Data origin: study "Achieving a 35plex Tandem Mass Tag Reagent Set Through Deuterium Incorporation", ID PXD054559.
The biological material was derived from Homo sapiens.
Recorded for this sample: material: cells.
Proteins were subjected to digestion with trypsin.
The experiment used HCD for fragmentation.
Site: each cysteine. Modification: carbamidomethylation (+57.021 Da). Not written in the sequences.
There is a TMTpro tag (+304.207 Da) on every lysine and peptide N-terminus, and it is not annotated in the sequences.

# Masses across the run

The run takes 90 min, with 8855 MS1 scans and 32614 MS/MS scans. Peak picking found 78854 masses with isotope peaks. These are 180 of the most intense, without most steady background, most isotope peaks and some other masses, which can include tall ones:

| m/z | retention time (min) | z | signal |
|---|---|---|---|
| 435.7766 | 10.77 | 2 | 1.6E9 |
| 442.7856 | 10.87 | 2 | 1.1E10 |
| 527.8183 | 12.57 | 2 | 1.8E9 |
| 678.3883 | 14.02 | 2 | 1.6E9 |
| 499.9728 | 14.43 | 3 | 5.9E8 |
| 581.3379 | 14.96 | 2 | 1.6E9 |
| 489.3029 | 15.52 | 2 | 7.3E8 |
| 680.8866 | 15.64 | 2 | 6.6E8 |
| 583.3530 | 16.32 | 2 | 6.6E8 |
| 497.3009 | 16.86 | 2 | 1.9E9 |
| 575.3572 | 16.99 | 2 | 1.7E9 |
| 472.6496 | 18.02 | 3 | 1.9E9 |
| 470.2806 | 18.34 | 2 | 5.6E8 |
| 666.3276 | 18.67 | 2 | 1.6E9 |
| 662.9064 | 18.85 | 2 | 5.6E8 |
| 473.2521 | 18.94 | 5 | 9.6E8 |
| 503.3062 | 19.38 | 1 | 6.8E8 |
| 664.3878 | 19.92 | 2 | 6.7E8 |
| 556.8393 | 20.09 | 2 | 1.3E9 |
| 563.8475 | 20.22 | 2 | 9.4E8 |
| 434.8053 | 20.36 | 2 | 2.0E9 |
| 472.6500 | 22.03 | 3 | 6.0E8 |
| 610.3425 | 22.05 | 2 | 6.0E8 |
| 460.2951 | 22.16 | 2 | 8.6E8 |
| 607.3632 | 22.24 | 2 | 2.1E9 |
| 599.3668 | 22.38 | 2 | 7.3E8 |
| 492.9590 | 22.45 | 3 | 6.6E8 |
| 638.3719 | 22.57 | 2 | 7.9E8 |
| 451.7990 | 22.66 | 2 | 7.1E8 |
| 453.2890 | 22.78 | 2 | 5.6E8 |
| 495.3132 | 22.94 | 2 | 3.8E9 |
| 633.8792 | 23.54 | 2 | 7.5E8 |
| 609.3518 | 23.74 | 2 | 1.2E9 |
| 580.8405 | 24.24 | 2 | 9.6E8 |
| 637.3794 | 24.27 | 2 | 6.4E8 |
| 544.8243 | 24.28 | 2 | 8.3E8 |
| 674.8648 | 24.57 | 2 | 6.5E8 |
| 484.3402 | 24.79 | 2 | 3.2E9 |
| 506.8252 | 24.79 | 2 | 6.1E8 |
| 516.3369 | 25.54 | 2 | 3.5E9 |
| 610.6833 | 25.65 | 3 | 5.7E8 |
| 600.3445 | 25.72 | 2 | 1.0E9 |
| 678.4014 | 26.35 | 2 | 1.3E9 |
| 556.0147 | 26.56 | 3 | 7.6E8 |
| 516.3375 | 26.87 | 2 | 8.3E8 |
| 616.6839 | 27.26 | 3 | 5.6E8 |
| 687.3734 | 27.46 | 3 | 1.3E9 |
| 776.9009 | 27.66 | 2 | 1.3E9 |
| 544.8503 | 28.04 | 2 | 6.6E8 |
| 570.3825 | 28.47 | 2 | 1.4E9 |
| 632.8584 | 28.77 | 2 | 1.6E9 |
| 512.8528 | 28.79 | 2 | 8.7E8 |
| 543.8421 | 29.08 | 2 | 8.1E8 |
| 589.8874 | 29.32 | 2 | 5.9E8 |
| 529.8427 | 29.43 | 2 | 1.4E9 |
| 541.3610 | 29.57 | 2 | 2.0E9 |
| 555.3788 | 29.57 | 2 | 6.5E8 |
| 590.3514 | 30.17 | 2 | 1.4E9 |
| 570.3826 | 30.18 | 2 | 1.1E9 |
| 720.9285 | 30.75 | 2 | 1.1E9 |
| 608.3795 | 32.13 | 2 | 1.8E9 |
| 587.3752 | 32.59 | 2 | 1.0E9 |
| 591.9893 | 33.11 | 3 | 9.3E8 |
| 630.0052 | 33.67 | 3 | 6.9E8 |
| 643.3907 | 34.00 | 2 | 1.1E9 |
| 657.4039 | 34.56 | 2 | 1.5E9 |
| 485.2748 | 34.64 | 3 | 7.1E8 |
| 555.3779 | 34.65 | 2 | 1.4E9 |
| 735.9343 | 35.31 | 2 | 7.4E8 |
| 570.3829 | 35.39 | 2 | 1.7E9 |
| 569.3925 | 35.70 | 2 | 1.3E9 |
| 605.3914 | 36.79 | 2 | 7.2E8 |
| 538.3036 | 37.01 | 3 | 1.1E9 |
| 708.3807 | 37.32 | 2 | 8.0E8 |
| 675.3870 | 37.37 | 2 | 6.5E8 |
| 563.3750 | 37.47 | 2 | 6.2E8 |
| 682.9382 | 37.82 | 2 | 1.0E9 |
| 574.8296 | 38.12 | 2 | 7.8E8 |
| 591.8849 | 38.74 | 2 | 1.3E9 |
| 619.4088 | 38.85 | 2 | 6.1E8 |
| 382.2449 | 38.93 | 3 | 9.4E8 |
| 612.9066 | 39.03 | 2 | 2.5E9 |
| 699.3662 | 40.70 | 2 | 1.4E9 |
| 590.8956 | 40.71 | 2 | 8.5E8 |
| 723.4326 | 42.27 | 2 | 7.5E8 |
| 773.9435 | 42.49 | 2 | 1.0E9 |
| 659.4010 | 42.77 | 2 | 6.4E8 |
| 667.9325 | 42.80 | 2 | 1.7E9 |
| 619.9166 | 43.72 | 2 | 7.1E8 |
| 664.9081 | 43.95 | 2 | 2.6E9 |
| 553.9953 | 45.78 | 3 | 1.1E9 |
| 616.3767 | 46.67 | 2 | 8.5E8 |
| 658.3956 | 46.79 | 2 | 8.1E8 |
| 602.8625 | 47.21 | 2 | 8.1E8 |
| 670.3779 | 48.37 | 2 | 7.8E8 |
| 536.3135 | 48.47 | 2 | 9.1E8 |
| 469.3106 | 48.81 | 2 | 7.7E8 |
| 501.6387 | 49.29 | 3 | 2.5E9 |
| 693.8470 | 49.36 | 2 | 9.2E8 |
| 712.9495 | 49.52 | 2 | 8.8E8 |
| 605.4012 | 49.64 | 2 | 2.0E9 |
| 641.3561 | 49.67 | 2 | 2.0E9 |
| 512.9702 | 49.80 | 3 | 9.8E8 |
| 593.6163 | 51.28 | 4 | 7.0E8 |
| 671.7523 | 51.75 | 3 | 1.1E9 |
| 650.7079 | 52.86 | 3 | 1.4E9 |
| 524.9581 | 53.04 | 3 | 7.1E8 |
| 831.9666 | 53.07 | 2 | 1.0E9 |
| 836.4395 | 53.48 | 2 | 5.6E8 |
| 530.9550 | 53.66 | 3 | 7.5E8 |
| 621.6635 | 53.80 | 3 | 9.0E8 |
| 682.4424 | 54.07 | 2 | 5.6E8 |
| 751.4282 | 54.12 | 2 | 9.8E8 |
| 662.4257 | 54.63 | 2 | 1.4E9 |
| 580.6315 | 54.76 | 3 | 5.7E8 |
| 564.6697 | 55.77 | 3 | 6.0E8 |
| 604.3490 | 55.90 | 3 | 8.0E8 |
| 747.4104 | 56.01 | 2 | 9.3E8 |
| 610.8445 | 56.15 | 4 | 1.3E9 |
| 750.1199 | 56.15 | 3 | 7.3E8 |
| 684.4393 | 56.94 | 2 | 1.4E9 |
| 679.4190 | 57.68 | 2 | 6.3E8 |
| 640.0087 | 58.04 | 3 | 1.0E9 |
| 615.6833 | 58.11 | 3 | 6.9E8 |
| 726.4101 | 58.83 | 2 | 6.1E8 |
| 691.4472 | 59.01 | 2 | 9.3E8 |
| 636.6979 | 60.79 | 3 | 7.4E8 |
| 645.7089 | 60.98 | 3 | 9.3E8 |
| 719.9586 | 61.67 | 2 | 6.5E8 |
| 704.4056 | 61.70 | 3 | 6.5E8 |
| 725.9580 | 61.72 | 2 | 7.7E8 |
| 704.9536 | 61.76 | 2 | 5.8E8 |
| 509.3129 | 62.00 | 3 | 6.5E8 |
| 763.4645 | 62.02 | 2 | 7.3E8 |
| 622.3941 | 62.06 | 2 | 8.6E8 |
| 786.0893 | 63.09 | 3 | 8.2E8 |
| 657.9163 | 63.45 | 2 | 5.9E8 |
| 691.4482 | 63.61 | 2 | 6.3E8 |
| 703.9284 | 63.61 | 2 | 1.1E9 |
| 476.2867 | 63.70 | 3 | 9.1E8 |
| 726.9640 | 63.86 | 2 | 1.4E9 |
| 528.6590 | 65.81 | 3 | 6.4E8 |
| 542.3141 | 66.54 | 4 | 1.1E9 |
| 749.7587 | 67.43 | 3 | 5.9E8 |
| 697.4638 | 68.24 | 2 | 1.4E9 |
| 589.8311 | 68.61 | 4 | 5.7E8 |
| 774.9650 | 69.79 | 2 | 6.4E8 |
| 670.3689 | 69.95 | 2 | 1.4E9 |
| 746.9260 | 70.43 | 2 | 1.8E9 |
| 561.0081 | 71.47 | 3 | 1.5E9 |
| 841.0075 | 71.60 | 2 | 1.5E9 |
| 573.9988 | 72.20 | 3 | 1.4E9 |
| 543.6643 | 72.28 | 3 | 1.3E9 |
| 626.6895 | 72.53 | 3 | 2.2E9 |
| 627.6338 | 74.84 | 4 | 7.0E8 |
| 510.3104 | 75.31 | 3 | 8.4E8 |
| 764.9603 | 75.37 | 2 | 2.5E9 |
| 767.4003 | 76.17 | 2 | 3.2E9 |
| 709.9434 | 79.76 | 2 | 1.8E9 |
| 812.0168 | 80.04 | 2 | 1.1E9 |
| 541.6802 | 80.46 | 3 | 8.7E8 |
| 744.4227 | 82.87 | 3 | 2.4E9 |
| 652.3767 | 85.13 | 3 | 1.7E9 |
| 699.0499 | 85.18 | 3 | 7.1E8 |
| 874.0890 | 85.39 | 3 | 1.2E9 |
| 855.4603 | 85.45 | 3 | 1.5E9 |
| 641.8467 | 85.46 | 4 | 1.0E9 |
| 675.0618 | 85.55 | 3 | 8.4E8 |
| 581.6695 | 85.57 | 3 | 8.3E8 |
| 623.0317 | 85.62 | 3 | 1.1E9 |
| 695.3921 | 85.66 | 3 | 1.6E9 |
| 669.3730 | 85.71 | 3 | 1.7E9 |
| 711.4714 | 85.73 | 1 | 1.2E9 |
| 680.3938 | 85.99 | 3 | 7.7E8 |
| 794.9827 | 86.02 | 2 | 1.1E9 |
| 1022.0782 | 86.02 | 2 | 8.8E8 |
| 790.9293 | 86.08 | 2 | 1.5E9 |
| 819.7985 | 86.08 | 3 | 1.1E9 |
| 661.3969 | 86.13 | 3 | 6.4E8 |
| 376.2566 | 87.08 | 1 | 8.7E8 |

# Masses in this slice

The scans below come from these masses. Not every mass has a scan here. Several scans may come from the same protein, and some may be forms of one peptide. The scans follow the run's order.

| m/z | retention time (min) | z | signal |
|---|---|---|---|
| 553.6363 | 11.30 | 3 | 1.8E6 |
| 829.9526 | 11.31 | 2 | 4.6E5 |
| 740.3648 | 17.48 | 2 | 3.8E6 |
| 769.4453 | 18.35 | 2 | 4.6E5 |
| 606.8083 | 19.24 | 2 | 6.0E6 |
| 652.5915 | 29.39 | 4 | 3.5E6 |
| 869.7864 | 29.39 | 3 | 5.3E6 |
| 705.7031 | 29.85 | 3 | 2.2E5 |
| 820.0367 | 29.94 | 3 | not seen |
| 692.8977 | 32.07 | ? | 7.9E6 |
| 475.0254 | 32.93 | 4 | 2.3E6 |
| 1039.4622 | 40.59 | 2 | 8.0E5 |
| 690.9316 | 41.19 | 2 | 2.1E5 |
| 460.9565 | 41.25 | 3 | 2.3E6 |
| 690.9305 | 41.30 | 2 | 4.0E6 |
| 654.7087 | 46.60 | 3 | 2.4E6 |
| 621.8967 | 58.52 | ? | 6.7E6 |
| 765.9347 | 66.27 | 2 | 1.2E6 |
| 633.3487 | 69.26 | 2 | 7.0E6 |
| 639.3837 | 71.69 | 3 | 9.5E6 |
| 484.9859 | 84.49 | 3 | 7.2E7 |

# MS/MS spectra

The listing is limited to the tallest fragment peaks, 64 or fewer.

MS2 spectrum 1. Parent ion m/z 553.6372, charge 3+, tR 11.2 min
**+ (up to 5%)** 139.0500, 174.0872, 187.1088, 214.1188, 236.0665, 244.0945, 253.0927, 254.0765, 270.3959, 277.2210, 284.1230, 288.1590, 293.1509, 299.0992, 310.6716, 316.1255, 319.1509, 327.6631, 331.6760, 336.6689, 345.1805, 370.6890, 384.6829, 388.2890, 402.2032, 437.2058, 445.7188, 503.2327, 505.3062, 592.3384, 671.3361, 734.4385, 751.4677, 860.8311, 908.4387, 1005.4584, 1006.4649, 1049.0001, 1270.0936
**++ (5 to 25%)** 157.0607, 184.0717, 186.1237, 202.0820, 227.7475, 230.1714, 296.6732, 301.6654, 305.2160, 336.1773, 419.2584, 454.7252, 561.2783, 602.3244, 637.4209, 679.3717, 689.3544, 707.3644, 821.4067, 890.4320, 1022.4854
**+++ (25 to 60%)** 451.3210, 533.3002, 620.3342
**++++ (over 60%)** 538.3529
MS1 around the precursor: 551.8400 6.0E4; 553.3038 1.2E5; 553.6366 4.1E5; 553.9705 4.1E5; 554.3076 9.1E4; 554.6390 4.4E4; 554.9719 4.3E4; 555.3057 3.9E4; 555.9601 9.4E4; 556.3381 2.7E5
Peak identities:
174.09 NS-CO internal
184.07 NS-H2O internal
186.12 NV-CO internal
187.11 VS internal
202.08 NS internal
214.12 NV internal
305.22 whole tag
316.13 NSN internal
419.26 b(1)
451.32 y(1)
505.31 a(2)
533.30 b(2)
538.35 y(2)
592.34 a(3)
602.32 b(3)-H2O
620.33 b(3)
637.42 y(3)
679.37 a(4)
689.35 b(4)-H2O
707.36 b(4)
734.44 y(4)-NH3
751.47 y(4)
821.41 b(5)
890.43 b(6)-H2O
908.44 b(6)
1005.46 b(7)-NH3
1006.46 b(7)-NH3 M+1
1022.49 b(7)
Best hit: NNSSNSNVSK 99%

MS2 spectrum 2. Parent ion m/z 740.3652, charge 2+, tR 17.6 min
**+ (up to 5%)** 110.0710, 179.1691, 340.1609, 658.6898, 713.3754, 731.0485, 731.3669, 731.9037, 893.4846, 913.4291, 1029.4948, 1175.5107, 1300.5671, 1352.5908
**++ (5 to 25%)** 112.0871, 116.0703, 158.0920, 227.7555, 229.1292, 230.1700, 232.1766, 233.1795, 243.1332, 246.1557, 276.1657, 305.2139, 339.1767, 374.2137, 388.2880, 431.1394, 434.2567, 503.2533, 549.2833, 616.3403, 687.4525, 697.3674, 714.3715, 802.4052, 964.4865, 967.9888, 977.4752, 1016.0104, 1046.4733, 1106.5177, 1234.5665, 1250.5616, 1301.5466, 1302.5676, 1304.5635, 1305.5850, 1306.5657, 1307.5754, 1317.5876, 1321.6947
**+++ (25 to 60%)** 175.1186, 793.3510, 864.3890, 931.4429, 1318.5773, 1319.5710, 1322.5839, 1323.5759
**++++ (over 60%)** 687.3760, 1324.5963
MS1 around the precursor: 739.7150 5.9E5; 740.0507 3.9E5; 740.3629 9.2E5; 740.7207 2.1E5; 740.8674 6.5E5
Peak identities:
112.09 Imm-R-NH3
158.09 y(1)-NH3
175.12 y(1)
229.13 y(2)-NH3
243.13 LE internal
246.16 y(2)
305.21 whole tag
374.21 y(3)
431.14 DEDA internal
434.26 b(1)
503.25 y(4)
549.28 b(2)
616.34 y(5)
687.38 y(6)
793.35 b(4)
802.41 y(7)
864.39 b(5)
913.43 y(8)-H2O
931.44 y(8)
977.48 b(6)
1046.47 y(9)
1106.52 b(7)
1234.57 b(8)
Best hit: EDEDALEQAR 99%

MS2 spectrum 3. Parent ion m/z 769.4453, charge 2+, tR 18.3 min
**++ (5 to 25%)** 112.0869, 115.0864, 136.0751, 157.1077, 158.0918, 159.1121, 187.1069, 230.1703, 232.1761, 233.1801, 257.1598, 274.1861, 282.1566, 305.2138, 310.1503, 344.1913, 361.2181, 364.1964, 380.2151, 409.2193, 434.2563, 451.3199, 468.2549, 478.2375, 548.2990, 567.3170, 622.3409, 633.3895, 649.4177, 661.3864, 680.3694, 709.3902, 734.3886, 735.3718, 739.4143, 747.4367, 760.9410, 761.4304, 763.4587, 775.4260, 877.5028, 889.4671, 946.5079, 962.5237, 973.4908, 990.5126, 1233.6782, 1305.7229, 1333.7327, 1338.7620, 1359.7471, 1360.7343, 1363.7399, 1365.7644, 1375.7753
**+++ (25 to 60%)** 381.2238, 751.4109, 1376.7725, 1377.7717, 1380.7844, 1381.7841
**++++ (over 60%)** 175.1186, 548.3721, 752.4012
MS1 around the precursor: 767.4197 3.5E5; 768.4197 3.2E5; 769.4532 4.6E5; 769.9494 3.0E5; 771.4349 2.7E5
Peak identities:
305.21 whole tag
434.26 b(1)
451.32 y(1)
548.30 b(2)
548.37 y(2)
633.39 a(3)
649.42 y(3)
661.39 b(3)
763.46 y(4)
775.43 b(4)
877.50 y(5)
889.47 b(5)
962.52 a(6)
973.49 b(6)-NH3
990.51 b(6)
Best hit: ENINNTPK 99%

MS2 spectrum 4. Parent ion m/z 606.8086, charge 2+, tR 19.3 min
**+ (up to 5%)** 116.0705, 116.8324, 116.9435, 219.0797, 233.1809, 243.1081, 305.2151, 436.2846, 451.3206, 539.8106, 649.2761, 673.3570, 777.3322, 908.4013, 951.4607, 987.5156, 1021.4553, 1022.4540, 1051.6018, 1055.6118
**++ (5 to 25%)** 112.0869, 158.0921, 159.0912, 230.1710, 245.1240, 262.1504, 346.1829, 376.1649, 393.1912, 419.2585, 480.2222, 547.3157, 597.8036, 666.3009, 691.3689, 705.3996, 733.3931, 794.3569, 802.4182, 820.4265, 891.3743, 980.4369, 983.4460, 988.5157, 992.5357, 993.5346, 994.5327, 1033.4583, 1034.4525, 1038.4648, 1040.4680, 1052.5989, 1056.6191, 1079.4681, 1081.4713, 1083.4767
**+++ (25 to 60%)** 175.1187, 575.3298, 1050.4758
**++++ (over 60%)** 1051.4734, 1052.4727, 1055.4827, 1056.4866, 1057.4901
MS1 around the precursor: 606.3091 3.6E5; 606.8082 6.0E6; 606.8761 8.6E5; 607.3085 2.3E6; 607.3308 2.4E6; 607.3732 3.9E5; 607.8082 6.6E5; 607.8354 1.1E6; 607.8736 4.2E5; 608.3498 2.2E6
Peak identities:
112.09 Imm-R-NH3
158.09 y(1)-NH3
159.09 Imm-W
175.12 y(1)
245.12 y(2)-NH3
262.15 y(2)
305.22 whole tag
376.16 y(3)-NH3
393.19 y(3)
419.26 b(1)
480.22 y(4)
547.32 b(2)
597.80 p-H2O^2+
649.28 y(5)-NH3
666.30 y(5)
705.40 a(3)
733.39 b(3)
777.33 y(6)-NH3
794.36 y(6)
802.42 b(4)-H2O
820.43 b(4)
951.46 b(5)
Best hit: NQWSMSR 99%

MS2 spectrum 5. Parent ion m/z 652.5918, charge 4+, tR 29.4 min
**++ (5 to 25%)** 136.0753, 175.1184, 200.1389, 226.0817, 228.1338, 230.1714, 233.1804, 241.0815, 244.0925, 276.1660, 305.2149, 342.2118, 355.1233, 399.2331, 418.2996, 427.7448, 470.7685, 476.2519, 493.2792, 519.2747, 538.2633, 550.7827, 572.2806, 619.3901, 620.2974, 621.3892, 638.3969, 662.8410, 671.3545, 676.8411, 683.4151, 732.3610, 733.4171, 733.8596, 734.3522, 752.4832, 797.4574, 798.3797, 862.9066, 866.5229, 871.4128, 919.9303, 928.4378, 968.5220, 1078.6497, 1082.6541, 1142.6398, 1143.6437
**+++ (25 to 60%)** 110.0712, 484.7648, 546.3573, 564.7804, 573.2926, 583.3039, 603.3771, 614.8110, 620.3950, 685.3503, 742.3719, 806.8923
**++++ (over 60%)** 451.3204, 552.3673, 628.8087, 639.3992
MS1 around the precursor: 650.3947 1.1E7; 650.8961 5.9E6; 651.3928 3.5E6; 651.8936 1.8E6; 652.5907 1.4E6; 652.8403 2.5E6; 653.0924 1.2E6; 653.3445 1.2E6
Peak identities:
110.07 Imm-H
200.14 LN-CO internal
226.08 NE-H2O internal
228.13 LN internal
244.09 NE internal
305.21 whole tag
342.21 b(3)^2+
399.23 b(4)^2+
418.30 b(1)
427.74 b(5)^2+
451.32 y(1)
476.25 b(6)-NH3^2+
484.76 b(6)^2+
546.36 b(2)
552.37 y(2)
564.78 b(7)^2+
620.30 b(8)-NH3^2+
621.39 y(3)-H2O
628.81 b(8)^2+
639.40 y(3)
676.84 b(9)-NH3^2+
683.42 b(3)
685.35 b(9)^2+
733.86 b(10)-NH3^2+
742.37 b(10)^2+
752.48 y(4)
797.46 b(4)
798.38 b(11)-NH3^2+
806.89 b(11)^2+
862.91 b(12)-NH3^2+
866.52 y(5)
871.41 b(12)^2+
919.93 b(13)-NH3^2+
928.44 b(13)^2+
968.52 b(6)
Best hit: IQHNGNCQLNEENLSTK 99%

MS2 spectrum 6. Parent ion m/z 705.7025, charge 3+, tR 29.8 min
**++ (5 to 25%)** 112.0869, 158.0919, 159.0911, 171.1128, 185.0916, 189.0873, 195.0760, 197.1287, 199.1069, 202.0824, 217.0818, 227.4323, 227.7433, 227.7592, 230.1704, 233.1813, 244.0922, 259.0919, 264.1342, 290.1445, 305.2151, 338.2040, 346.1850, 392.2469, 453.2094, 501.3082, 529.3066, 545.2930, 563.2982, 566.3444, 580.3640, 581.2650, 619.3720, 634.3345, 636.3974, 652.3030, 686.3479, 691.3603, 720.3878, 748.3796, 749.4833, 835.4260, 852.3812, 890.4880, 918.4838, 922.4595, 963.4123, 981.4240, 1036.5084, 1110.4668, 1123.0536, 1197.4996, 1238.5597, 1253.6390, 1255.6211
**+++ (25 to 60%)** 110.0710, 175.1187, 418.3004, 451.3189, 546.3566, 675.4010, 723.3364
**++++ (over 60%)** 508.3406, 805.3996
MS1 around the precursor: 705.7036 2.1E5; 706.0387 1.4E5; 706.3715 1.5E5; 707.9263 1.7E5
Peak identities:
305.22 whole tag
418.30 b(1)
451.32 y(1)
508.34 y(2)
546.36 b(2)
619.37 y(3)-NH3
636.40 y(3)
675.40 b(3)
749.48 y(4)
835.43 b(4)
922.46 b(5)
1036.51 b(6)
1238.56 b(8)
Best hit: LQECSNSDQLQGK 99%

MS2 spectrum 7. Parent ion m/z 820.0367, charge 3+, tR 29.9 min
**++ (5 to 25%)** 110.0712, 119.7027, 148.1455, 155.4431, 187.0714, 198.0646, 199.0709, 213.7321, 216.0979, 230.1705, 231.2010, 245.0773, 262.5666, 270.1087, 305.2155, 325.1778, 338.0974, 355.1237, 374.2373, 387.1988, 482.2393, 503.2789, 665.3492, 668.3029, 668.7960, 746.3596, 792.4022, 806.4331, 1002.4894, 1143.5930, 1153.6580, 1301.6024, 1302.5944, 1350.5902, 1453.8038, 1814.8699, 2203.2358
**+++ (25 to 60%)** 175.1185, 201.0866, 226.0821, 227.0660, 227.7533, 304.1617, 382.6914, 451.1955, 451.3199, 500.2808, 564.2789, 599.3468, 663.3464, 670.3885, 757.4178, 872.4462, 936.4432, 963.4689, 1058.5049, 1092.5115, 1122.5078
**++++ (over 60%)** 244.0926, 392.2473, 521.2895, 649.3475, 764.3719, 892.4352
Peak identities: no ion series assigned
Best hit: no confident match

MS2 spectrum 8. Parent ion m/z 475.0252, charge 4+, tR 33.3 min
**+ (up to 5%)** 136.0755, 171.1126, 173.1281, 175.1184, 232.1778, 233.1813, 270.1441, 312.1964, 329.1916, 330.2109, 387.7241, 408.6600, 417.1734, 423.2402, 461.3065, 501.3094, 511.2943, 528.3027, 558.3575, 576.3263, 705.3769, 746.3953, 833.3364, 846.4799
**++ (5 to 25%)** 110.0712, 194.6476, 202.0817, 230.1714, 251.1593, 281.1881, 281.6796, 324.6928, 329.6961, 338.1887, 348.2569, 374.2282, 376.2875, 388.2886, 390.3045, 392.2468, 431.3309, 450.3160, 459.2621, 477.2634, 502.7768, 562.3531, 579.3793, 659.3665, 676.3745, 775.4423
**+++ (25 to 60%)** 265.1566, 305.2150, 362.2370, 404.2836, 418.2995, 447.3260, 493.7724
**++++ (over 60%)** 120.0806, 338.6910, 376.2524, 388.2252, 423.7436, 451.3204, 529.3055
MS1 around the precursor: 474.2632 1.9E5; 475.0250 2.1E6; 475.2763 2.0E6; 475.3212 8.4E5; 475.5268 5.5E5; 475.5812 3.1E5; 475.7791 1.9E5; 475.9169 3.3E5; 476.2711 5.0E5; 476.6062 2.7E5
Peak identities:
110.07 Imm-H
120.08 Imm-F
171.11 VA internal
202.08 SN internal
265.16 b(2)^2+
281.68 y(2)-NH3^2+
305.22 whole tag
338.69 b(3)^2+
388.23 b(4)^2+
392.25 b(1)
423.74 b(5)^2+
451.32 y(1)
459.26 b(6)^2+
493.77 b(7)-H2O^2+
501.31 a(2)
502.78 b(7)^2+
511.29 b(2)-H2O
529.31 b(2)
562.35 y(2)-NH3
579.38 y(2)
676.37 b(3)
775.44 b(4)
846.48 b(5)
Best hit: SHFVAASLSNQK 99%

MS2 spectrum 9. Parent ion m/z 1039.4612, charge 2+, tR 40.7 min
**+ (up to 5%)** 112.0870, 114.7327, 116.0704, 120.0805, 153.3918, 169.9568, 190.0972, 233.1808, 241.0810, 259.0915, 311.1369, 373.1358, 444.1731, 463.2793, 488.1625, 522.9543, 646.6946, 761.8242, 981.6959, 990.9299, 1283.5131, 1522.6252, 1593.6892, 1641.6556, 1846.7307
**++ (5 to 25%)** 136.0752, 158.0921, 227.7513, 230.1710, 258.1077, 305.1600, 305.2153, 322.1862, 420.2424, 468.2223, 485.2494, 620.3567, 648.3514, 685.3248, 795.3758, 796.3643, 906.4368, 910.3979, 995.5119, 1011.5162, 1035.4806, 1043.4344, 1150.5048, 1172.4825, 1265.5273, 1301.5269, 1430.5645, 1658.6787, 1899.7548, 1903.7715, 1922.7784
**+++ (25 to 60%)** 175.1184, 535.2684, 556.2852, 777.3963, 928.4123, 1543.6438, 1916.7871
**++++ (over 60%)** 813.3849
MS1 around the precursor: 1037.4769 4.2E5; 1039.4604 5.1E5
Peak identities:
112.09 Imm-R-NH3
120.08 Imm-F
136.08 Imm-Y
158.09 y(1)-NH3
175.12 y(1)
241.08 EE-H2O internal
258.11 QE internal
259.09 EE internal
305.16 y(2)-NH3
305.22 whole tag
311.14 YF internal
322.19 y(2)
373.14 DQE internal
420.24 b(1)
444.17 DQEA internal
468.22 y(3)-NH3
485.25 y(3)
488.16 EDDQ internal
535.27 b(2)
556.29 y(4)
620.36 a(3)
648.35 b(3)
685.32 y(5)
777.40 b(4)
795.38 y(6)-H2O
796.36 y(6)-NH3
813.38 y(6)
906.44 b(5)
910.40 y(7)-H2O
928.41 y(7)
1035.48 b(6)
1043.43 y(8)
1150.50 b(7)
1172.48 y(9)
1265.53 b(8)
1283.51 y(10)-H2O
1301.53 y(10)
1430.56 y(11)
1522.63 b(10)
1543.64 y(12)
1641.66 y(13)-NH3
1658.68 y(13)
Best hit: DDIEEEDDQEAYFR 99%

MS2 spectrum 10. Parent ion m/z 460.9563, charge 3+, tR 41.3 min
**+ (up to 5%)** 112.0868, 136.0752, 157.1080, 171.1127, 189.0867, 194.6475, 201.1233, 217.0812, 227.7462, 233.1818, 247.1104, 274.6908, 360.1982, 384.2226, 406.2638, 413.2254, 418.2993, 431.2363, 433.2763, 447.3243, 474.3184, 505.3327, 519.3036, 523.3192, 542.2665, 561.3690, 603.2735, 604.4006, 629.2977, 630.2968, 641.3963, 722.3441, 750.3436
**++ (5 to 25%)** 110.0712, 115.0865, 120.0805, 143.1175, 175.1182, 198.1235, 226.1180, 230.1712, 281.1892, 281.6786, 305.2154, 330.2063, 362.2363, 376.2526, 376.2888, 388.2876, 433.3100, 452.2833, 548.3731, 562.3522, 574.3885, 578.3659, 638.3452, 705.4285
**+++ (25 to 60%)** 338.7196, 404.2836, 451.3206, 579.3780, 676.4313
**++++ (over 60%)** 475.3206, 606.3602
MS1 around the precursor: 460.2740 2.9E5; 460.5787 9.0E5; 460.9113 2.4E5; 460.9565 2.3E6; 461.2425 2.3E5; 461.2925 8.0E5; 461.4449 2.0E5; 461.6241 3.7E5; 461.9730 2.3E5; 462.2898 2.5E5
Peak identities:
198.12 PQ-CO internal
226.12 PQ internal
281.68 y(2)-NH3^2+
305.22 whole tag
330.21 y(3)-NH3^2+
338.72 y(3)^2+
376.29 a(1)
404.28 b(1)
433.31 y(1)-H2O
447.32 a(2)
451.32 y(1)
475.32 b(2)
561.37 y(2)-H2O
562.35 y(2)-NH3
578.37 a(3)
579.38 y(2)
606.36 b(3)
676.43 y(3)
705.43 b(4)
Best hit: VAMVPQK 98%

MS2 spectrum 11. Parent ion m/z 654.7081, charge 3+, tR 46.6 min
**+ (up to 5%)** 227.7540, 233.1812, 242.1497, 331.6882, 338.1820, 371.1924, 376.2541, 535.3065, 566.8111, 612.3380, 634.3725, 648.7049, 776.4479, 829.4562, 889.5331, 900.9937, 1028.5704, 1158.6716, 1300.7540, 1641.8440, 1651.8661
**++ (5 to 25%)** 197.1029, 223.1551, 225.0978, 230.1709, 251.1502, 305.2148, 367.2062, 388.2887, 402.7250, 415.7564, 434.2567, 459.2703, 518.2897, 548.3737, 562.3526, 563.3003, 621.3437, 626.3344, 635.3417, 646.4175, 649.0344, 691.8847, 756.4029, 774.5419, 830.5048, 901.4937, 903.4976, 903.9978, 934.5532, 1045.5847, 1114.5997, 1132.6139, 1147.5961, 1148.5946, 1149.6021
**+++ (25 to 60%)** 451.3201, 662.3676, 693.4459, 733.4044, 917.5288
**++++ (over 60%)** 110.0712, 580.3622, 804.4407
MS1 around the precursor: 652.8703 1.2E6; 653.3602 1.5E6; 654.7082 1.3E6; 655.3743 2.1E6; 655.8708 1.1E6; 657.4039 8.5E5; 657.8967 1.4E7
Peak identities:
110.07 Imm-H
197.10 SH-CO internal
223.16 HI-CO internal
225.10 SH internal
242.15 LQ internal
251.15 HI internal
305.21 whole tag
338.18 SHI internal
371.19 EVAA internal
415.76 y(4)^2+
434.26 b(1)
451.32 y(1)
459.27 y(5)^2+
535.31 a(2)
562.35 y(2)-H2O
563.30 b(2)
580.36 y(2)
626.33 b(9)-H2O^2+
634.37 a(3)
635.34 b(9)^2+
648.70 p-H2O^3+
649.03 p-NH3^3+
662.37 b(3)
691.88 b(10)^2+
693.45 y(3)
733.40 b(4)
756.40 b(11)^2+
776.45 a(5)
804.44 b(5)
830.50 y(4)
889.53 a(6)
917.53 b(6)
1045.58 b(7)
1114.60 b(8)-H2O
1132.61 b(8)
1158.67 y(7)
1300.75 y(9)
Best hit: EEVAALQSHIEK 99%

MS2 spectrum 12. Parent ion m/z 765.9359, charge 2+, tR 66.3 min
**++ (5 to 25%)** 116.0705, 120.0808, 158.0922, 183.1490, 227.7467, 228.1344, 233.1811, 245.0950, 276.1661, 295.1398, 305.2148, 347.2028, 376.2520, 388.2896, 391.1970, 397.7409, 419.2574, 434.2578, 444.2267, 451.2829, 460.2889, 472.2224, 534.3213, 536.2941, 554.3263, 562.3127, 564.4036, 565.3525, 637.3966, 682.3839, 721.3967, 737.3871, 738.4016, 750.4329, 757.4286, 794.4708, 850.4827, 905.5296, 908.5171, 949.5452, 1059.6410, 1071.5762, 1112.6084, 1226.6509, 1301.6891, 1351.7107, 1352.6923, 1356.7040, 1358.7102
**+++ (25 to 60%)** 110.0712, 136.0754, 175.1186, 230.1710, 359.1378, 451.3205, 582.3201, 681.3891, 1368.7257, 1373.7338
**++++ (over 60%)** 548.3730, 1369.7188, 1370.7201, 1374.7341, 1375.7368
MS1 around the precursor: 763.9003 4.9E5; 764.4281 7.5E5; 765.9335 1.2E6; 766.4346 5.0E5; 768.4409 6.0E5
Peak identities:
136.08 Imm-Y
158.09 y(1)-NH3
175.12 y(1)
276.17 y(2)
305.21 whole tag
347.20 y(3)
391.20 LNY internal
419.26 b(1)
460.29 y(4)
554.33 a(2)
582.32 b(2)
681.39 b(3)
737.39 y(6)
794.47 b(4)
850.48 y(7)
908.52 b(5)
949.55 y(8)
1071.58 b(6)
1112.61 y(9)
Best hit: NYVLNYLATR 99%

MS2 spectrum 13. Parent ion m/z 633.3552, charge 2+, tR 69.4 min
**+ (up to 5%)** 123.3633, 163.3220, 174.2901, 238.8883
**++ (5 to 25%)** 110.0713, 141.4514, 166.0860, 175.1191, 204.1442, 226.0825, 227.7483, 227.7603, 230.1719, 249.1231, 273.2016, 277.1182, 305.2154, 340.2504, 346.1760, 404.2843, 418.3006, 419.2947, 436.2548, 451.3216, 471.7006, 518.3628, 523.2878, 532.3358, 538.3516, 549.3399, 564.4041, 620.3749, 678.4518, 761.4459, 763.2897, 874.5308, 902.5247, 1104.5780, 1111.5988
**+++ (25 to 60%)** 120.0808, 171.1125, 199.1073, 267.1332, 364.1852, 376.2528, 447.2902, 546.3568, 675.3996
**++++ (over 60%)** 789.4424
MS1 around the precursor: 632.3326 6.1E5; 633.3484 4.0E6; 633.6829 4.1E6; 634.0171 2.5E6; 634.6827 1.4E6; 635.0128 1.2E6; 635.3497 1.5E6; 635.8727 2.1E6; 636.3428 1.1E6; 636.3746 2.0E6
Peak identities:
120.08 Imm-F
166.09 y(1)
171.11 AV internal
199.11 PT internal
249.12 y(2)-H2O
267.13 y(2)
305.22 whole tag
346.18 y(3)-H2O
364.19 y(3)
376.25 b(1)
419.29 a(2)
447.29 b(2)
518.36 a(3)
546.36 b(3)
675.40 b(4)
761.45 a(5)
789.44 b(5)
874.53 a(6)
902.52 b(6)
Best hit: AAVENLPTF 99%

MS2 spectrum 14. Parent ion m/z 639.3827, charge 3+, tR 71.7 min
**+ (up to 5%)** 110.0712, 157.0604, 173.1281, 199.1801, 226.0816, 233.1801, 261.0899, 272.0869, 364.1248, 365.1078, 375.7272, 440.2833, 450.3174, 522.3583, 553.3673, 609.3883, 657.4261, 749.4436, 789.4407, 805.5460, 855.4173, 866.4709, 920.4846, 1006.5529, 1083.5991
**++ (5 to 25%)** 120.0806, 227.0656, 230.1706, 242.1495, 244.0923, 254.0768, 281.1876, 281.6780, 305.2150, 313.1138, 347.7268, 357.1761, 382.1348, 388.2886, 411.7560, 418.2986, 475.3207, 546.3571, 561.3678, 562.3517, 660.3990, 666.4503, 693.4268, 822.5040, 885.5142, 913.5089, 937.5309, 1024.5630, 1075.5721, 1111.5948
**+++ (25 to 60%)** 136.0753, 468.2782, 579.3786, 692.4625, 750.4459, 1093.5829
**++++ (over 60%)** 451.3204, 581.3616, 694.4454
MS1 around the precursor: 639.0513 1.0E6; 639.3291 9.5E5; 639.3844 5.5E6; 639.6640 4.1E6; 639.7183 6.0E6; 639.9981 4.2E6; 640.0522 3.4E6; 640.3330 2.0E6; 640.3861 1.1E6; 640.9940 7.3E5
Peak identities:
136.08 Imm-Y
242.15 IQ internal
244.09 QD internal
281.68 y(2)-NH3^2+
305.22 whole tag
357.18 IQD internal
440.28 a(1)
451.32 y(1)
468.28 b(1)
553.37 a(2)
561.37 y(2)-H2O
562.35 y(2)-NH3
579.38 y(2)
581.36 b(2)
666.45 a(3)
692.46 y(3)
694.45 b(3)
805.55 y(4)
822.50 b(4)
937.53 b(5)
1006.55 b(6)-H2O
1024.56 b(6)
1083.60 a(7)
1093.58 b(7)-H2O
1111.59 b(7)
Best hit: YLIQDSSILQK 99%

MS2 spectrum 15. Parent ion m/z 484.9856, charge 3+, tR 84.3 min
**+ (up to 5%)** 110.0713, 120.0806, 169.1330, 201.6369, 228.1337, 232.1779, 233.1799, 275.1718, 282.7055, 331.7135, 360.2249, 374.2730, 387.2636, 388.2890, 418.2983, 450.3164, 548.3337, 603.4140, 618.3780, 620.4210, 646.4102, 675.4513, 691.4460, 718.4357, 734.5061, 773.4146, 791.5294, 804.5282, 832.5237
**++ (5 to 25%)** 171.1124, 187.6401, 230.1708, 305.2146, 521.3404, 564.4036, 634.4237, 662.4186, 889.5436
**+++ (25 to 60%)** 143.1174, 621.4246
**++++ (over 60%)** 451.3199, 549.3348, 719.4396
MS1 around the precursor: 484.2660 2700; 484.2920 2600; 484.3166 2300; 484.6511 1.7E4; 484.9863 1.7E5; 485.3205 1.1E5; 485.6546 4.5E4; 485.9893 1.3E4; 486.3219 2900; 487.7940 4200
Peak identities:
120.08 Imm-F
143.12 LG-CO internal
171.11 LG internal
228.13 GIG internal
282.71 y(2)^2+
305.21 whole tag
374.27 a(1)
451.32 y(1)
521.34 a(2)
549.33 b(2)
564.40 y(2)
603.41 y(3)-H2O
621.42 y(3)
634.42 a(3)
662.42 b(3)
691.45 a(4)
719.44 b(4)
734.51 y(4)
791.53 y(5)
804.53 a(5)
832.52 b(5)
889.54 b(6)
Best hit: PFLGIGLK 99%

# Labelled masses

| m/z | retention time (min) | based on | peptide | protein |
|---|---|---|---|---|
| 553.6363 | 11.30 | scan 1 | NNSSNSNVSK | BRD4 |
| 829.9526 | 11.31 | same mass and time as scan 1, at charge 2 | NNSSNSNVSK | BRD4 |
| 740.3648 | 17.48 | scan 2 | EDEDALEQAR | BRD4 |
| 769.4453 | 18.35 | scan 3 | ENINNTPK | TTF1 |
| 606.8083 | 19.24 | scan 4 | NQWSMSR | XPO7 |
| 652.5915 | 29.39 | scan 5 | IQHNGNCQLNEENLSTK | SREK1 (or a close relative) |
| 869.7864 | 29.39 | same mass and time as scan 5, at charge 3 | IQHNGNCQLNEENLSTK | SREK1 (or a close relative) |
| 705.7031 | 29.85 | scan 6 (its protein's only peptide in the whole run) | LQECSNSDQLQGK | DNAAF2 (rests on one peptide) |
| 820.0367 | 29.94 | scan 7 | unlabelled | - |
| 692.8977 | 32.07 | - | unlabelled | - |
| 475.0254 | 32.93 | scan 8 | SHFVAASLSNQK | DDX42 |
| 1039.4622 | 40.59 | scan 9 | DDIEEEDDQEAYFR | DDX42 |
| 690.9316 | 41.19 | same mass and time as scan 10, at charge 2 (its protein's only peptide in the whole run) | VAMVPQK | LIN9 (rests on one peptide) |
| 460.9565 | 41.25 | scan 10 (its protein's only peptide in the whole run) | VAMVPQK | LIN9 (rests on one peptide) |
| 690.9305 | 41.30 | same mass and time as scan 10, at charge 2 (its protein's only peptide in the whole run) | VAMVPQK | LIN9 (rests on one peptide) |
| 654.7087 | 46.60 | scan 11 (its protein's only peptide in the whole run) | EEVAALQSHIEK | GCC1 (rests on one peptide) |
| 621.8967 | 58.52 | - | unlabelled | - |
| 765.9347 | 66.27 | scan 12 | NYVLNYLATR | XPO7 |
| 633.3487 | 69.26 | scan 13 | AAVENLPTF | KPNB1 |
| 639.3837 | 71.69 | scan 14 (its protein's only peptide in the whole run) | YLIQDSSILQK | RICTOR (rests on one peptide) |
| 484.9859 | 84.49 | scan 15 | PFLGIGLK | KPNB1 |

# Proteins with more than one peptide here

- Scans 1 and 2: 2 peptides of Bromodomain-containing protein 4 (BRD4, O60885). These scans cover residues 576-585 and 1264-1273 of its 1362 residues.
- Scans 4 and 12: 2 peptides of Exportin-7 (XPO7, Q9UIA9). These scans cover residues 88-97 and 997-1003 of its 1087 residues.
- Scans 8 and 9: 2 peptides of ATP-dependent RNA helicase DDX42 (DDX42, Q86XP3). These scans cover residues 149-162 and 709-720 of its 938 residues.
- Scans 13 and 15: 2 peptides of Importin subunit beta-1 (KPNB1, Q14974). These scans cover residues 28-36 and 652-659 of its 876 residues.